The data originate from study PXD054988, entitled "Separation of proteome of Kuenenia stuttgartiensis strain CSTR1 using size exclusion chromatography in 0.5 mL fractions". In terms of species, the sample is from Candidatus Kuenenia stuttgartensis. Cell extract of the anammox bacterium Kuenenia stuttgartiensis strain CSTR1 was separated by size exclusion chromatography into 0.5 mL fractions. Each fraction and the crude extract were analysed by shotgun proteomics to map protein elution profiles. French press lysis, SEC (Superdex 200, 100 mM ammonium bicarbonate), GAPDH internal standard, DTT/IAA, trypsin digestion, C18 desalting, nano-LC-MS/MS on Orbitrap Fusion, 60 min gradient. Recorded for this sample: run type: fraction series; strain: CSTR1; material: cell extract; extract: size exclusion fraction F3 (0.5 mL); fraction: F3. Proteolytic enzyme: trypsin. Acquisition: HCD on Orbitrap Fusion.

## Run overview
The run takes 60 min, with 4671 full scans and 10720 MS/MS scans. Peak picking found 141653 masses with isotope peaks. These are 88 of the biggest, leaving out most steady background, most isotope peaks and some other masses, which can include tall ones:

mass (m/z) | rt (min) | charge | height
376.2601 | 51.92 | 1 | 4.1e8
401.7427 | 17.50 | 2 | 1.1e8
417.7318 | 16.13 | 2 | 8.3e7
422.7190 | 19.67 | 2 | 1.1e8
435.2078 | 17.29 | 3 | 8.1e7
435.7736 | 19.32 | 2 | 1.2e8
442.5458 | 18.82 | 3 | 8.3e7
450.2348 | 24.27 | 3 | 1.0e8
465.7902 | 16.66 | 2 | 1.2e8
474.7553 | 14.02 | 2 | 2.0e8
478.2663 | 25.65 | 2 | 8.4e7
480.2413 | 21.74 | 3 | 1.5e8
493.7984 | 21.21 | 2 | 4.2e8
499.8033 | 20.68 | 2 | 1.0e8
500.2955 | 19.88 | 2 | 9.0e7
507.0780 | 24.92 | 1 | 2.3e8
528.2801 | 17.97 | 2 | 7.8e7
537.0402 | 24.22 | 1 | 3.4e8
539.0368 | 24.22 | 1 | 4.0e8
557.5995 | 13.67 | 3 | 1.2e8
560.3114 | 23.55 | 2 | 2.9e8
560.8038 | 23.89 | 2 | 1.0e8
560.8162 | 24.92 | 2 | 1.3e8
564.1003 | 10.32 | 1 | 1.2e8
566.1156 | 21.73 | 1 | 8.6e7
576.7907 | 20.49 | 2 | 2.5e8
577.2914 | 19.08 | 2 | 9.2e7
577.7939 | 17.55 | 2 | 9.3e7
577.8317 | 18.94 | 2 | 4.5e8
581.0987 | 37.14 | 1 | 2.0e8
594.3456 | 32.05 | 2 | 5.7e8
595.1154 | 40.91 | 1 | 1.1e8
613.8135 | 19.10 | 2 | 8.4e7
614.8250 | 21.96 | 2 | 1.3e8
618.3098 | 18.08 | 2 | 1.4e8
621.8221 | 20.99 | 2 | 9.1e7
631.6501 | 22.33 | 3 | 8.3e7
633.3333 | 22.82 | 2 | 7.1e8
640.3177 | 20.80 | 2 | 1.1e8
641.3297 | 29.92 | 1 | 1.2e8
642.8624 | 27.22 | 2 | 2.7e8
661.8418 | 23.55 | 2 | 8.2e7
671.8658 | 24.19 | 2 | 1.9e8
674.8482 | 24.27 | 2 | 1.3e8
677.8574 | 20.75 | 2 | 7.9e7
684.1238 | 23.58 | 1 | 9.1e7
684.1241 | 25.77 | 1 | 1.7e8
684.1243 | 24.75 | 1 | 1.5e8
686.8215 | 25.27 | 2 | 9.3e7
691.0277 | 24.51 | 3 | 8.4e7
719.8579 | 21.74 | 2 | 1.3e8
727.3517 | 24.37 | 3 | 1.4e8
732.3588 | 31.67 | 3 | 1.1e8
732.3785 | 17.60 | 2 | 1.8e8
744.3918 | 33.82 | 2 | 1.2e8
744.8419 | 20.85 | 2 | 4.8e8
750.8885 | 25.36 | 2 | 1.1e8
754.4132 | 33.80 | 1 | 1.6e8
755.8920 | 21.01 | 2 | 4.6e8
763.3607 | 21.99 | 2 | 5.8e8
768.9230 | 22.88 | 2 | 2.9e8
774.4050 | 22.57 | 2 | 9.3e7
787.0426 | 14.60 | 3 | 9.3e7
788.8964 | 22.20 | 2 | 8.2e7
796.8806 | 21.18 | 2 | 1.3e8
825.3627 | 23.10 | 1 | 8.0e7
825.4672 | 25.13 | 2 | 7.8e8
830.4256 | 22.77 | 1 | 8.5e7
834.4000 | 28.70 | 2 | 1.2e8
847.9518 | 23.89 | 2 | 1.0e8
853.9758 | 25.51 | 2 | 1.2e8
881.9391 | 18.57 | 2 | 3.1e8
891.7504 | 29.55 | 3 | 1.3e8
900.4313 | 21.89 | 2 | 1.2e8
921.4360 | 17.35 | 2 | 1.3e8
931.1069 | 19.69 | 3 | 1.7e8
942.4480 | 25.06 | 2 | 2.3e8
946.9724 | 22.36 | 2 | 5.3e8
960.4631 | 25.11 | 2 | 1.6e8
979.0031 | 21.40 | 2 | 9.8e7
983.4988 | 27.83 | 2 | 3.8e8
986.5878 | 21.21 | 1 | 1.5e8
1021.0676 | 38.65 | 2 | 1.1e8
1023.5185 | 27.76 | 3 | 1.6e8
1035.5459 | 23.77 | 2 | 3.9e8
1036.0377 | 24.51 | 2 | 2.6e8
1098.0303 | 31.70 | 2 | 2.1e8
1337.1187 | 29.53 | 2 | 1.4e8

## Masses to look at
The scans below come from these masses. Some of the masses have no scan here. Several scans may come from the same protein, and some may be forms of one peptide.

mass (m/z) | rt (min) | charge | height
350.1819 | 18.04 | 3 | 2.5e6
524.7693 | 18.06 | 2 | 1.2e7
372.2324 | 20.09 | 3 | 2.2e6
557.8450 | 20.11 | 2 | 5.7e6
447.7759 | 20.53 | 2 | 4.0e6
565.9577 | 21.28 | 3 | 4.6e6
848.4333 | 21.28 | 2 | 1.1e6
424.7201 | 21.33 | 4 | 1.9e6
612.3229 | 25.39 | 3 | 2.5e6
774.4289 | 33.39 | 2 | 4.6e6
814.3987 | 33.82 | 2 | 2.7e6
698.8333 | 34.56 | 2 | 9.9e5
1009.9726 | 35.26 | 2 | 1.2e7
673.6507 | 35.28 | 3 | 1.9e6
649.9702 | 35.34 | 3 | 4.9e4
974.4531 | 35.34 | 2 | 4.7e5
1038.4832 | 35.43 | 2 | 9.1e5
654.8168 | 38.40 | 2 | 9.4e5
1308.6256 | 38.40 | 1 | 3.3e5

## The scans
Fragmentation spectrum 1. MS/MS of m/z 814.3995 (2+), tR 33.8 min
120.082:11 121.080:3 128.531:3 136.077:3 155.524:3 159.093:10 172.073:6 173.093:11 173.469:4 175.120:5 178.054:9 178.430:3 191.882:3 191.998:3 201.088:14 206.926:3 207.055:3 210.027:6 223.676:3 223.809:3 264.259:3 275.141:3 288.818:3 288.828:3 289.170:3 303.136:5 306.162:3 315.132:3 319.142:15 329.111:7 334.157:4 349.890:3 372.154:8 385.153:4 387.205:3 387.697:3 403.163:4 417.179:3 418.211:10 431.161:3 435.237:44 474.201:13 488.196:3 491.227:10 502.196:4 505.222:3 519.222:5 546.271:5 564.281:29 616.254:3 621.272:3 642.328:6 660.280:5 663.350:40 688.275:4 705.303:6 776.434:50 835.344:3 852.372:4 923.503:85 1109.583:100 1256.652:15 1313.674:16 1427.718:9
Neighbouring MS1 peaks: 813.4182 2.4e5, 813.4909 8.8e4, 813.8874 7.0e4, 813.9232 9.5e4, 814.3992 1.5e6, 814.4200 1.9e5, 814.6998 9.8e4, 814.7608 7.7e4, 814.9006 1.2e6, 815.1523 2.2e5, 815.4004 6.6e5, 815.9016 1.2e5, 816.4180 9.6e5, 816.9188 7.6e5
Leading candidate: AENGFWFIVEPYR
Chance of being right: 0.99
Source protein: DUF4340 domain-containing protein (KsCSTR_20450, Q1Q2S8, Kuenenia stuttgartiensis)
Ions assigned: {"y8+": 1109.583, "y7+": 923.503, "y6+": 776.434, "y3+": 435.237, "y5+": 663.350, "y4+": 564.281, "y10+": 1313.674, "int(NGF)": 319.142, "y9+": 1256.652, "b2+": 201.088, "a2+": 173.093, "imm(F)": 120.082, "a5+": 491.227, "imm(W)": 159.093, "y3-NH3+": 418.211, "y11+": 1427.718, "b4+": 372.154, "int(NG)": 172.073, "b6+": 705.303, "b5+": 519.222, "y1+": 175.120, "y4-H2O+": 546.271, "b6-NH3+": 688.275, "int(FW)": 334.157, "b5-NH3+": 502.196, "b7+": 852.372, "imm(Y)": 136.077, "b7-NH3+": 835.344, "int(NGFW)": 505.222, "b3+": 315.132, "int(FW-CO)": 306.162}

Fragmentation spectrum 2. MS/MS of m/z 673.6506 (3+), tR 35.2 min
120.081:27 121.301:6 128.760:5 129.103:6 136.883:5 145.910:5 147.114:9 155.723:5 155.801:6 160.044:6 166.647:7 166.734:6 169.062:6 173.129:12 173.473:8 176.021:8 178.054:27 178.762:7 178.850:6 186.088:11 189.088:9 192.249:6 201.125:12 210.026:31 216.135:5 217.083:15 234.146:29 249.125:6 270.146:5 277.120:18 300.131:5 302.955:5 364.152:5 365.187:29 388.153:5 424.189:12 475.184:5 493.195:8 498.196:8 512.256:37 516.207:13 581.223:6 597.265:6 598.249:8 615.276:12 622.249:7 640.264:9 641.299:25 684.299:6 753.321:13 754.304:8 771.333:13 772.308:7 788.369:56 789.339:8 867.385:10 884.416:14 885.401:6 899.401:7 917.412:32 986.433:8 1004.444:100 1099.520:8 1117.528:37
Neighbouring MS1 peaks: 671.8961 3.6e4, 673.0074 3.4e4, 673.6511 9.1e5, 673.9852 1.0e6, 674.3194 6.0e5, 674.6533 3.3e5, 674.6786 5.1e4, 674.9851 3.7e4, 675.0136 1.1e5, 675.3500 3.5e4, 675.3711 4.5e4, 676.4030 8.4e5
Leading candidate: ANNSEVSSILSEFEFMSK
Chance of being right: 0.99
Source protein: DUF4340 domain-containing protein (KsCSTR_20450, Q1Q2S8, Kuenenia stuttgartiensis)
Ions assigned: {"y8+": 1004.444, "y6+": 788.369, "y4+": 512.256, "y9+": 1117.528, "y7+": 917.412, "y2+": 234.146, "y3+": 365.187, "imm(F)": 120.081, "y5+": 641.299, "int(EF)": 277.120, "int(SE)": 217.083, "b9-H2O+": 884.416, "b5+": 516.207, "b8-H2O+": 771.333, "int(FEF)": 424.189, "int(SI)": 201.125, "int(SI-CO)": 173.129, "b6+": 615.276, "b2+": 186.088, "int(SE-CO)": 189.088, "y1+": 147.114, "b6-NH3+": 598.249, "int(SEFE)": 493.195, "b8+": 789.339, "y8-H2O+": 986.433, "y9-H2O+": 1099.520, "b5-H2O+": 498.196, "b8-NH3+": 772.308, "y7-H2O+": 899.401, "b7-H2O+": 684.299, "y1-H2O+": 129.103, "b2-NH3+": 169.062, "b6-H2O+": 597.265, "int(EF-CO)": 249.125, "b9-NH3+": 885.401, "b3+": 300.131, "int(SEF)": 364.152, "y2-H2O+": 216.135}

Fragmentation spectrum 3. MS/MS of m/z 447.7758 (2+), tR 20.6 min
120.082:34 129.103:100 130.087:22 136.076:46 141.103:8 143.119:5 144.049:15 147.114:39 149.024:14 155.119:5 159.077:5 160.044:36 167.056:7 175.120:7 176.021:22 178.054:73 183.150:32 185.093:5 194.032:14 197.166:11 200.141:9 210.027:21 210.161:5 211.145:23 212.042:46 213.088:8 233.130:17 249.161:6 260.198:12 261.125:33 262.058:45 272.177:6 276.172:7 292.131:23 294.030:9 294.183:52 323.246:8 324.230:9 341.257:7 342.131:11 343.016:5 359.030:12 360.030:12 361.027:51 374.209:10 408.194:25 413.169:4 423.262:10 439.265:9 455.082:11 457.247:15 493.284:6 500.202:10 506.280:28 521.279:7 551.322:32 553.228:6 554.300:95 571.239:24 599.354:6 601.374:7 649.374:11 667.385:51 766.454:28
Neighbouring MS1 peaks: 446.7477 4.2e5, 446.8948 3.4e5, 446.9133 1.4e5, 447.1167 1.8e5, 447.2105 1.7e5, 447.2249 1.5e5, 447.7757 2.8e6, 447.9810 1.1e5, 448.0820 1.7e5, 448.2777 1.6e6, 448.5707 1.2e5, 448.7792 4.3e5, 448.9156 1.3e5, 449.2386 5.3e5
Leading candidate: KVLPYFK
Chance of being right: 0.99
Source protein: DUF4340 domain-containing protein (KsCSTR_20450, Q1Q2S8, Kuenenia stuttgartiensis)
Ions assigned: {"y1-H2O+": 129.103, "y4+": 554.300, "y2+": 294.183, "y5+": 667.385, "imm(Y)": 136.076, "y1+": 147.114, "imm(F)": 120.082, "y6+": 766.454, "int(PYF)": 408.194, "b2-NH3+": 211.145, "y1-NH3+": 130.087, "y3+": 457.247, "int(LPY)": 374.209, "parent-NH3++": 439.265, "b3-NH3+": 324.230, "b3-H2O+": 323.246, "y2-H2O+": 276.172, "b3+": 341.257, "int(LPYF)": 521.279, "b5+": 601.374, "b2-H2O+": 210.161}

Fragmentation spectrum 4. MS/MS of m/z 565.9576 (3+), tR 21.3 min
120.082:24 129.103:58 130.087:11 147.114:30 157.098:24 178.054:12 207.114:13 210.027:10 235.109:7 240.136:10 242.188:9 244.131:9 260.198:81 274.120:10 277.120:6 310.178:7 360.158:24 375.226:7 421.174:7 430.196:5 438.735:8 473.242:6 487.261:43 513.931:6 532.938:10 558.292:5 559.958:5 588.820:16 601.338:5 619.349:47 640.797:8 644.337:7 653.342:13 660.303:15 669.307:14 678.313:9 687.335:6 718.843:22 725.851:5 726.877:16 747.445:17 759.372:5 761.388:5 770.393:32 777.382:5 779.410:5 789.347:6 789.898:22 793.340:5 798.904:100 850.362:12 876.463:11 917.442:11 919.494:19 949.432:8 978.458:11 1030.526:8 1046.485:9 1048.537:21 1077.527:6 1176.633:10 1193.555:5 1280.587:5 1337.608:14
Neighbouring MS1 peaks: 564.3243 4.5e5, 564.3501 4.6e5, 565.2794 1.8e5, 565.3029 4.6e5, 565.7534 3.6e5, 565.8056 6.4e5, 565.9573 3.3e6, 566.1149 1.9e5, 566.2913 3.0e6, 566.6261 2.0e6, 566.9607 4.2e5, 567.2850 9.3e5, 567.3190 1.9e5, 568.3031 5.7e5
Leading candidate: VGSFEKEGDKPFDLK
Chance of being right: 0.99
Source protein: DUF4340 domain-containing protein (KsCSTR_20450, Q1Q2S8, Kuenenia stuttgartiensis)
Ions assigned: {"y14++": 798.904, "y2+": 260.198, "a2+": 129.103, "y5+": 619.349, "y13++": 770.393, "y1+": 147.114, "int(PFD)": 360.158, "b2+": 157.098, "imm(F)": 120.082, "y14-H2O++": 789.898, "b13++": 718.843, "y9+": 1048.537, "y8+": 919.494, "y6+": 747.445, "y12++": 726.877, "y10++": 588.820, "int(SF-CO)": 207.114, "y11++": 653.342, "y1-NH3+": 130.087, "y14+++": 532.938, "y10+": 1176.633, "b3+": 244.131, "y2-H2O+": 242.188, "b9+": 949.432, "y9-H2O+": 1030.526, "y5++": 310.178, "y3+": 375.226, "int(SF)": 235.109, "int(GSFE)": 421.174, "y11-H2O++": 644.337, "int(FE)": 277.120, "int(PFDL)": 473.242, "b10+": 1077.527, "y13+++": 513.931, "y13-H2O++": 761.388, "b7+": 777.382, "y5-H2O+": 601.338, "b7-H2O+": 759.372, "int(KEGD)": 430.196, "parent-H2O+++": 559.958}

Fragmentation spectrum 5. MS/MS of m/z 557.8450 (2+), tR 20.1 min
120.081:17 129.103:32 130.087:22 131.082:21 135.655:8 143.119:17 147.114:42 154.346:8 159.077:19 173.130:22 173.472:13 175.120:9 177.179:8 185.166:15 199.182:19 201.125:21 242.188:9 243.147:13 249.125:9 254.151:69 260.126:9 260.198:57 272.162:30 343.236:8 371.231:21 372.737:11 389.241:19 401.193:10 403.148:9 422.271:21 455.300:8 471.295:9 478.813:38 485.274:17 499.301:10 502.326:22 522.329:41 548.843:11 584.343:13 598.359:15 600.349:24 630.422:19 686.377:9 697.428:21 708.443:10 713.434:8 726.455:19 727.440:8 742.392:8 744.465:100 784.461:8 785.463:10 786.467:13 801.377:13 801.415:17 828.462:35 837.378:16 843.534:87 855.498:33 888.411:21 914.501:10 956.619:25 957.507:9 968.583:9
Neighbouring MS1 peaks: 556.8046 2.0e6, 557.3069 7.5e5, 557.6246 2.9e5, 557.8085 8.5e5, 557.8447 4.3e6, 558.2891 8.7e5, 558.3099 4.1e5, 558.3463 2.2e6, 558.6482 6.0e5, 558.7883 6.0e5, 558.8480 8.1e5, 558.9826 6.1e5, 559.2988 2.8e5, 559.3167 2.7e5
Leading candidate: ASLVNKIELK
Chance of being right: 0.99
Source protein: DUF4340 domain-containing protein (KsCSTR_20450, Q1Q2S8, Kuenenia stuttgartiensis)
Ions assigned: {"y6+": 744.465, "y7+": 843.534, "b3-H2O+": 254.151, "y2+": 260.198, "y1+": 147.114, "y9++": 522.329, "y8++": 478.813, "b8+": 855.498, "y1-H2O+": 129.103, "b3+": 272.162, "y8+": 956.619, "y4+": 502.326, "int(SL-CO)": 173.130, "y1-NH3+": 130.087, "int(SL)": 201.125, "b4+": 371.231, "a2+": 131.082, "y7++": 422.271, "b7+": 726.455, "y3+": 389.241, "y5+": 630.422, "b2+": 159.077, "b5+": 485.274, "int(NK)": 243.147, "y6++": 372.737, "parent-H2O++": 548.843, "b7-H2O+": 708.443, "y2-H2O+": 242.188, "b9+": 968.583, "y6-NH3+": 727.440, "a4+": 343.236, "int(LVNK)": 455.300}

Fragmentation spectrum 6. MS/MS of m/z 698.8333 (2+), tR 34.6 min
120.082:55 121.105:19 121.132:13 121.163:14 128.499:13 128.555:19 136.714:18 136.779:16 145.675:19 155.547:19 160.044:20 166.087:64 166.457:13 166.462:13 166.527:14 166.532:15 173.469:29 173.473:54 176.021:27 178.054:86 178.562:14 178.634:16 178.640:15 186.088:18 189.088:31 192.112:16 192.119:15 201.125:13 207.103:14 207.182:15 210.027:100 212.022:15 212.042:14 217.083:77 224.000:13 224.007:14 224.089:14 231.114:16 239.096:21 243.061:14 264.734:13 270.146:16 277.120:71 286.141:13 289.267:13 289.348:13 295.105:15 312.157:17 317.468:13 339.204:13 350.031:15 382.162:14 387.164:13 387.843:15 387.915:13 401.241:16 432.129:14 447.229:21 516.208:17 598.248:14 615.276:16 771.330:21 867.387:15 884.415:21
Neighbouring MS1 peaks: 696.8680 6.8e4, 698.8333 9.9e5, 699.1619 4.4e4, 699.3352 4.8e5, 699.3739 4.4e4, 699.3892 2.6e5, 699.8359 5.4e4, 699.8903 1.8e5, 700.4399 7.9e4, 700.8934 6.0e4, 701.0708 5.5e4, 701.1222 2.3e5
Compared with scan 2, the neutral mass is about 622.28 Da lighter. Shared peaks include that scan's b2+, b5+ and b6+. Shifted by that mass: scan 2's y6+ to 166.087 (y1+ here), y8+ to 382.162 (y3+ here).
Leading candidate: ANNSEVSSILSEF
Chance of being right: 0.99
Source protein: DUF4340 domain-containing protein (KsCSTR_20450, Q1Q2S8, Kuenenia stuttgartiensis)
Ions assigned: {"y2-H2O+": 277.120, "y1+": 166.087, "imm(F)": 120.082, "b9-H2O+": 884.415, "b8-H2O+": 771.330, "b2+": 186.088, "b5+": 516.208, "b6+": 615.276, "int(SSIL)": 401.241, "b6-NH3+": 598.248, "y3+": 382.162, "b4+": 387.164}

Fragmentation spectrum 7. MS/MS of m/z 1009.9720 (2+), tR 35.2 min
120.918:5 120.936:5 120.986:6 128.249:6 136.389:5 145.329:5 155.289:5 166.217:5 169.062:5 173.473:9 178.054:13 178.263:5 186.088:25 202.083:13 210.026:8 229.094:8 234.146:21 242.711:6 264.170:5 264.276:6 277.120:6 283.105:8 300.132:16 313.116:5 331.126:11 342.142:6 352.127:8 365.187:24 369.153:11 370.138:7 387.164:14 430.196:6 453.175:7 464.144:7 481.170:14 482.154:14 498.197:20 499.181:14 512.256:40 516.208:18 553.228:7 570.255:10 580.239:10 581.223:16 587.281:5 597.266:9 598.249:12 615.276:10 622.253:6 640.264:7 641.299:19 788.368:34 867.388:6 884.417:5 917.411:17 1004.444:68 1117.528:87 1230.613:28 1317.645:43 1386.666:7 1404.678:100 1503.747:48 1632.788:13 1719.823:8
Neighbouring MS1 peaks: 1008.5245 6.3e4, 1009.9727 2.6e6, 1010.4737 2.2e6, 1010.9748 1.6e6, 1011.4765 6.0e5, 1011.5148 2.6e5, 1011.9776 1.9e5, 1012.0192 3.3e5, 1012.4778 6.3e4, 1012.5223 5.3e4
Same neutral mass as scan 2, in a different charge state and at about the same time. The peaks in common include scan 2's y2+, y3+, y4+, y5+, y6+, y7+, y8+ and y9+.
Leading candidate: ANNSEVSSILSEFEFMSK
Chance of being right: 0.99
Source protein: DUF4340 domain-containing protein (KsCSTR_20450, Q1Q2S8, Kuenenia stuttgartiensis)
Ions assigned: {"y12+": 1404.678, "y9+": 1117.528, "y8+": 1004.444, "y13+": 1503.747, "y11+": 1317.645, "y4+": 512.256, "y6+": 788.368, "y10+": 1230.613, "b2+": 186.088, "y3+": 365.187, "y2+": 234.146, "b5-H2O+": 498.197, "y5+": 641.299, "b5+": 516.208, "y7+": 917.411, "b3+": 300.132, "b4+": 387.164, "b5-NH3+": 499.181, "int(NS)": 202.083, "y14+": 1632.788, "b6-NH3+": 598.249, "b4-H2O+": 369.153, "int(NSE)": 331.126, "b6+": 615.276, "b6-H2O+": 597.266, "b3-NH3+": 283.105, "int(NN)": 229.094, "y15+": 1719.823, "b4-NH3+": 370.138, "y12-H2O+": 1386.666, "int(EFEF)": 553.228, "int(EF)": 277.120, "int(NSEV)": 430.196, "b9-H2O+": 884.417, "b2-NH3+": 169.062, "int(NSE-H2O)": 313.116, "a6+": 587.281}

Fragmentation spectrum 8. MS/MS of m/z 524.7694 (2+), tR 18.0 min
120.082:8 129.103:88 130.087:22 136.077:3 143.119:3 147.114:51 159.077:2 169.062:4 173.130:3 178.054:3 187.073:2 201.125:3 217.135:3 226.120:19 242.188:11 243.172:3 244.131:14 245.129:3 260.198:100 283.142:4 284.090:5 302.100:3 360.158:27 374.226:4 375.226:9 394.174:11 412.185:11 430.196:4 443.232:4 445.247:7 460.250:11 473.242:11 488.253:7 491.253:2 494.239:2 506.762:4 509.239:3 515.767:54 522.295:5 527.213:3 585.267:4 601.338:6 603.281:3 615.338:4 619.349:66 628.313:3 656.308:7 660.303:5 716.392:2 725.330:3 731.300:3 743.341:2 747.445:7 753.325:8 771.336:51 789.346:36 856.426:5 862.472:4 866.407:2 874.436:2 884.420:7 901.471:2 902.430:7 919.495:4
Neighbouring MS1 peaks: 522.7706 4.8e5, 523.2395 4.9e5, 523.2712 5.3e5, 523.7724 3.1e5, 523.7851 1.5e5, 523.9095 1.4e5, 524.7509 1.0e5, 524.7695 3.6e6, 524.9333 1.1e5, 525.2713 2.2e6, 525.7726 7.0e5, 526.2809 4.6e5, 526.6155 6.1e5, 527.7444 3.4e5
Compared with scan 4, the neutral mass is about 647.33 Da lighter. Recurring here: scan 4's y1+, y2+, y3+, y5+, y6+ and y8+. Shifted by that mass: that scan's b9+ to 302.100 (b3+ here), b10+ to 430.196 (b4+ here).
Leading candidate: EGDKPFDLK
Chance of being right: 0.99
Source protein: DUF4340 domain-containing protein (KsCSTR_20450, Q1Q2S8, Kuenenia stuttgartiensis)
Ions assigned: {"y2+": 260.198, "y1-H2O+": 129.103, "y5+": 619.349, "parent-H2O++": 515.767, "b7-H2O+": 771.336, "y1+": 147.114, "b7+": 789.346, "int(PFD)": 360.158, "y1-NH3+": 130.087, "int(DK)": 244.131, "int(PFDL)": 473.242, "y2-H2O+": 242.188, "b4-H2O+": 412.185, "y8++": 460.250, "y3+": 375.226, "imm(F)": 120.082, "y6+": 747.445, "b8+": 902.430, "int(DKPF)": 488.253, "b6-H2O+": 656.308, "b8-H2O+": 884.420, "y5-H2O+": 601.338, "b3-H2O+": 284.090, "y4+": 522.295, "y6++": 374.226, "b4+": 430.196, "y7+": 862.472, "b2-H2O+": 169.062, "y8+": 919.495, "b5-H2O+": 509.239, "b3+": 302.100, "int(PF)": 245.129, "int(PF-CO)": 217.135, "y2-NH3+": 243.172, "a8+": 874.436, "b2+": 187.073, "a2+": 159.077}

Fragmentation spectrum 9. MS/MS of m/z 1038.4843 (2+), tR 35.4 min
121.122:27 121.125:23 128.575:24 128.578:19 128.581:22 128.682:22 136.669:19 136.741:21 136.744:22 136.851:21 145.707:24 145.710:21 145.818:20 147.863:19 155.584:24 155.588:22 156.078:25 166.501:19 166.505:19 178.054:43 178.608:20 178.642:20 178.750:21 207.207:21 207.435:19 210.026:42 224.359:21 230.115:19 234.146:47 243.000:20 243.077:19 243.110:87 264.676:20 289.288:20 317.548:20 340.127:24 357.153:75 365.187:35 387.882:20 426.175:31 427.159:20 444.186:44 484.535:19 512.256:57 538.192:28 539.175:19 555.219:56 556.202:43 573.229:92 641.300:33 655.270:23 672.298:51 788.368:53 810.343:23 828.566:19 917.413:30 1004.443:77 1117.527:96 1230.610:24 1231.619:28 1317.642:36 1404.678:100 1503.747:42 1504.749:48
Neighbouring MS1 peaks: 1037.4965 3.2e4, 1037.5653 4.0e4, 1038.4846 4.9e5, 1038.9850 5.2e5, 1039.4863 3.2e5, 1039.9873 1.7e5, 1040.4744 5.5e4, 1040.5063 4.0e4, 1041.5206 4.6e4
Against scan 2, the neutral mass is about 57.02 Da heavier. Shared peaks include that scan's y2+, y3+, y4+, y5+, y6+, y7+, y8+ and y9+. Shifted by that mass: that scan's b2+ to 243.110, b3+ to 357.153, b5+ to 573.229, b6+ to 672.298.
Leading candidate: [+57.0215]-ANNSEVSSILSEFEFMSK
Chance of being right: 0.70
Source protein: DUF4340 domain-containing protein (KsCSTR_20450, Q1Q2S8, Kuenenia stuttgartiensis), if the peptide is right
Ions assigned: {"y12+": 1404.678, "y9+": 1117.527, "b5+": 573.229, "b2+": 243.110, "y8+": 1004.443, "b3+": 357.153, "y4+": 512.256, "b5-H2O+": 555.219, "y6+": 788.368, "b6+": 672.298, "y13+ isotope": 1504.749, "y2+": 234.146, "b4+": 444.186, "b5-NH3+": 556.202, "y13+": 1503.747, "y11+": 1317.642, "y3+": 365.187, "y5+": 641.300, "b4-H2O+": 426.175, "y7+": 917.413, "y10+ isotope": 1231.619, "b3-NH3+": 340.127, "y10+": 1230.610, "b6-NH3+": 655.270, "b4-NH3+": 427.159}

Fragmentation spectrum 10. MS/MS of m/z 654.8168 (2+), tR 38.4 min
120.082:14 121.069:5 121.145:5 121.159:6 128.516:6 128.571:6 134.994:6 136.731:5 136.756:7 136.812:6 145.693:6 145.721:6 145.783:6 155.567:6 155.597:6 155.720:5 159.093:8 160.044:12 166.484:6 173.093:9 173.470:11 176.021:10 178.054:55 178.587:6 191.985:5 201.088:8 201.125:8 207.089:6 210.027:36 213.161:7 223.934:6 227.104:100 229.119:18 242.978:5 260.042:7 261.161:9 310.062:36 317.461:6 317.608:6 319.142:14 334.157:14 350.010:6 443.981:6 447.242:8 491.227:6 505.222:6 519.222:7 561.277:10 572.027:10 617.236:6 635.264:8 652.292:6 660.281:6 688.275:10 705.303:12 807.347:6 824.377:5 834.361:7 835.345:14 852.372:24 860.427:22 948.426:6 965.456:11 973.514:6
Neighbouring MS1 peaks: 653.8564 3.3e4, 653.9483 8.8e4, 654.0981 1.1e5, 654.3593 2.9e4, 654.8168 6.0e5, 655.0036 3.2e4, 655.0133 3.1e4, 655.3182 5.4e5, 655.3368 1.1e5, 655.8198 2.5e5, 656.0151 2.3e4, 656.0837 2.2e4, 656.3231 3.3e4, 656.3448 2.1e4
Against scan 1, the neutral mass is about 319.17 Da lighter. The peaks in common include scan 1's b2+, b5+, b6+ and b7+.
Leading candidate: AENGFWFIVEP
Chance of being right: 0.99
Source protein: DUF4340 domain-containing protein (KsCSTR_20450, Q1Q2S8, Kuenenia stuttgartiensis)
Ions assigned: {"y2-H2O+": 227.104, "b7+": 852.372, "imm(F)": 120.082, "b7-NH3+": 835.345, "int(NGF)": 319.142, "b6+": 705.303, "b8+": 965.456, "b6-NH3+": 688.275, "a2+": 173.093, "int(WFI)": 447.242, "b2+": 201.088, "imm(W)": 159.093, "b7-H2O+": 834.361, "b5+": 519.222, "int(NGFW)": 505.222, "a5+": 491.227, "b8-NH3+": 948.426, "a7+": 824.377}

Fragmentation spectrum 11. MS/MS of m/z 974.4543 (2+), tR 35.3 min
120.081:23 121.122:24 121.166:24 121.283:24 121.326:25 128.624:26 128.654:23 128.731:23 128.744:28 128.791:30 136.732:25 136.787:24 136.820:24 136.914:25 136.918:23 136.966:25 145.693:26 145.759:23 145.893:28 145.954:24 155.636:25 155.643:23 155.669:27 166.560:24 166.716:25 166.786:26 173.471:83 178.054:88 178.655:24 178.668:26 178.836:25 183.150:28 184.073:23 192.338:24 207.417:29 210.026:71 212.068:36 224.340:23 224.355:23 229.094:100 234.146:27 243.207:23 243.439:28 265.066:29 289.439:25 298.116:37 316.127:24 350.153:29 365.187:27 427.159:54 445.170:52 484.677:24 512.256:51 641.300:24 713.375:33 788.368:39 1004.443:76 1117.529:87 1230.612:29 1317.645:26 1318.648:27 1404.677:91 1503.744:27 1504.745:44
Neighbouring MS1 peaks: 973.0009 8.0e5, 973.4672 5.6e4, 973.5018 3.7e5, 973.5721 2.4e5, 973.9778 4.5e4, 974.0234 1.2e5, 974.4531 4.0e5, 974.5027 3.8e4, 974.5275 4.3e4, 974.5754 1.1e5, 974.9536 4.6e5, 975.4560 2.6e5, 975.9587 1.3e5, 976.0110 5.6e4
Compared with scan 7, the neutral mass is about 71.04 Da lighter. The peaks in common include that scan's y5+, y6+, y8+, y9+, y10+, y11+, y12+ and y13+. Moved by the same mass: that scan's b3+ to 229.094 (b2+ here), b4+ to 316.127 (b3+ here), b5+ to 445.170 (b4+ here).
Leading candidate: NNSEVSSILSEFEFMSK
Chance of being right: 0.99
Source protein: DUF4340 domain-containing protein (KsCSTR_20450, Q1Q2S8, Kuenenia stuttgartiensis)
Ions assigned: {"b2+": 229.094, "y12+": 1404.677, "y9+": 1117.529, "y8+": 1004.443, "b4-H2O+": 427.159, "b4+": 445.170, "y4+": 512.256, "y13+ isotope": 1504.745, "y6+": 788.368, "b3-H2O+": 298.116, "b2-NH3+": 212.068, "y10+": 1230.612, "y13+": 1503.744, "y2+": 234.146, "y3+": 365.187, "y11+ isotope": 1318.648, "y11+": 1317.645, "b3+": 316.127, "y5+": 641.300, "imm(F)": 120.081}

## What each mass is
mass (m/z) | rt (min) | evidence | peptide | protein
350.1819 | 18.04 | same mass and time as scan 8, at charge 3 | EGDKPFDLK | DUF4340 domain-containing protein (Q1Q2S8)
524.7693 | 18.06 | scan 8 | EGDKPFDLK | DUF4340 domain-containing protein (Q1Q2S8)
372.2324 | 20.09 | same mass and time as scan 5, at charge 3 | ASLVNKIELK | DUF4340 domain-containing protein (Q1Q2S8)
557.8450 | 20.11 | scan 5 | ASLVNKIELK | DUF4340 domain-containing protein (Q1Q2S8)
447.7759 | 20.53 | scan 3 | KVLPYFK | DUF4340 domain-containing protein (Q1Q2S8)
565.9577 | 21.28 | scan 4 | VGSFEKEGDKPFDLK | DUF4340 domain-containing protein (Q1Q2S8)
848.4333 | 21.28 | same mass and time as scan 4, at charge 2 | VGSFEKEGDKPFDLK | DUF4340 domain-containing protein (Q1Q2S8)
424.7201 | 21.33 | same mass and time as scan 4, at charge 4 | VGSFEKEGDKPFDLK | DUF4340 domain-containing protein (Q1Q2S8)
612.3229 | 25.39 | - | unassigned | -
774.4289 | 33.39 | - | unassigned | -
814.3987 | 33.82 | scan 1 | AENGFWFIVEPYR | DUF4340 domain-containing protein (Q1Q2S8)
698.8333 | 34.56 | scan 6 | ANNSEVSSILSEF | DUF4340 domain-containing protein (Q1Q2S8)
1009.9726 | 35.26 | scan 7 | ANNSEVSSILSEFEFMSK | DUF4340 domain-containing protein (Q1Q2S8)
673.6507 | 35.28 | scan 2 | ANNSEVSSILSEFEFMSK | DUF4340 domain-containing protein (Q1Q2S8)
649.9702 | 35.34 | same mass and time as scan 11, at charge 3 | NNSEVSSILSEFEFMSK | DUF4340 domain-containing protein (Q1Q2S8)
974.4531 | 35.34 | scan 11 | NNSEVSSILSEFEFMSK | DUF4340 domain-containing protein (Q1Q2S8)
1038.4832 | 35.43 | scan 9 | [+57.0215]-ANNSEVSSILSEFEFMSK (uncertain) | DUF4340 domain-containing protein (Q1Q2S8), if the peptide is right
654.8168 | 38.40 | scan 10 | AENGFWFIVEP | DUF4340 domain-containing protein (Q1Q2S8)
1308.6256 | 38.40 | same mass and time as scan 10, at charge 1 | AENGFWFIVEP | DUF4340 domain-containing protein (Q1Q2S8)

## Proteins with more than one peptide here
- Scans 1, 2, 3, 4, 5, 6, 7, 8, 10 and 11: 9 peptides of DUF4340 domain-containing protein (KsCSTR_20450, Q1Q2S8, Kuenenia stuttgartiensis). These scans cover residues 39-55, 66-78 and 81-113 of its 809 residues. Scan 9 may belong here too.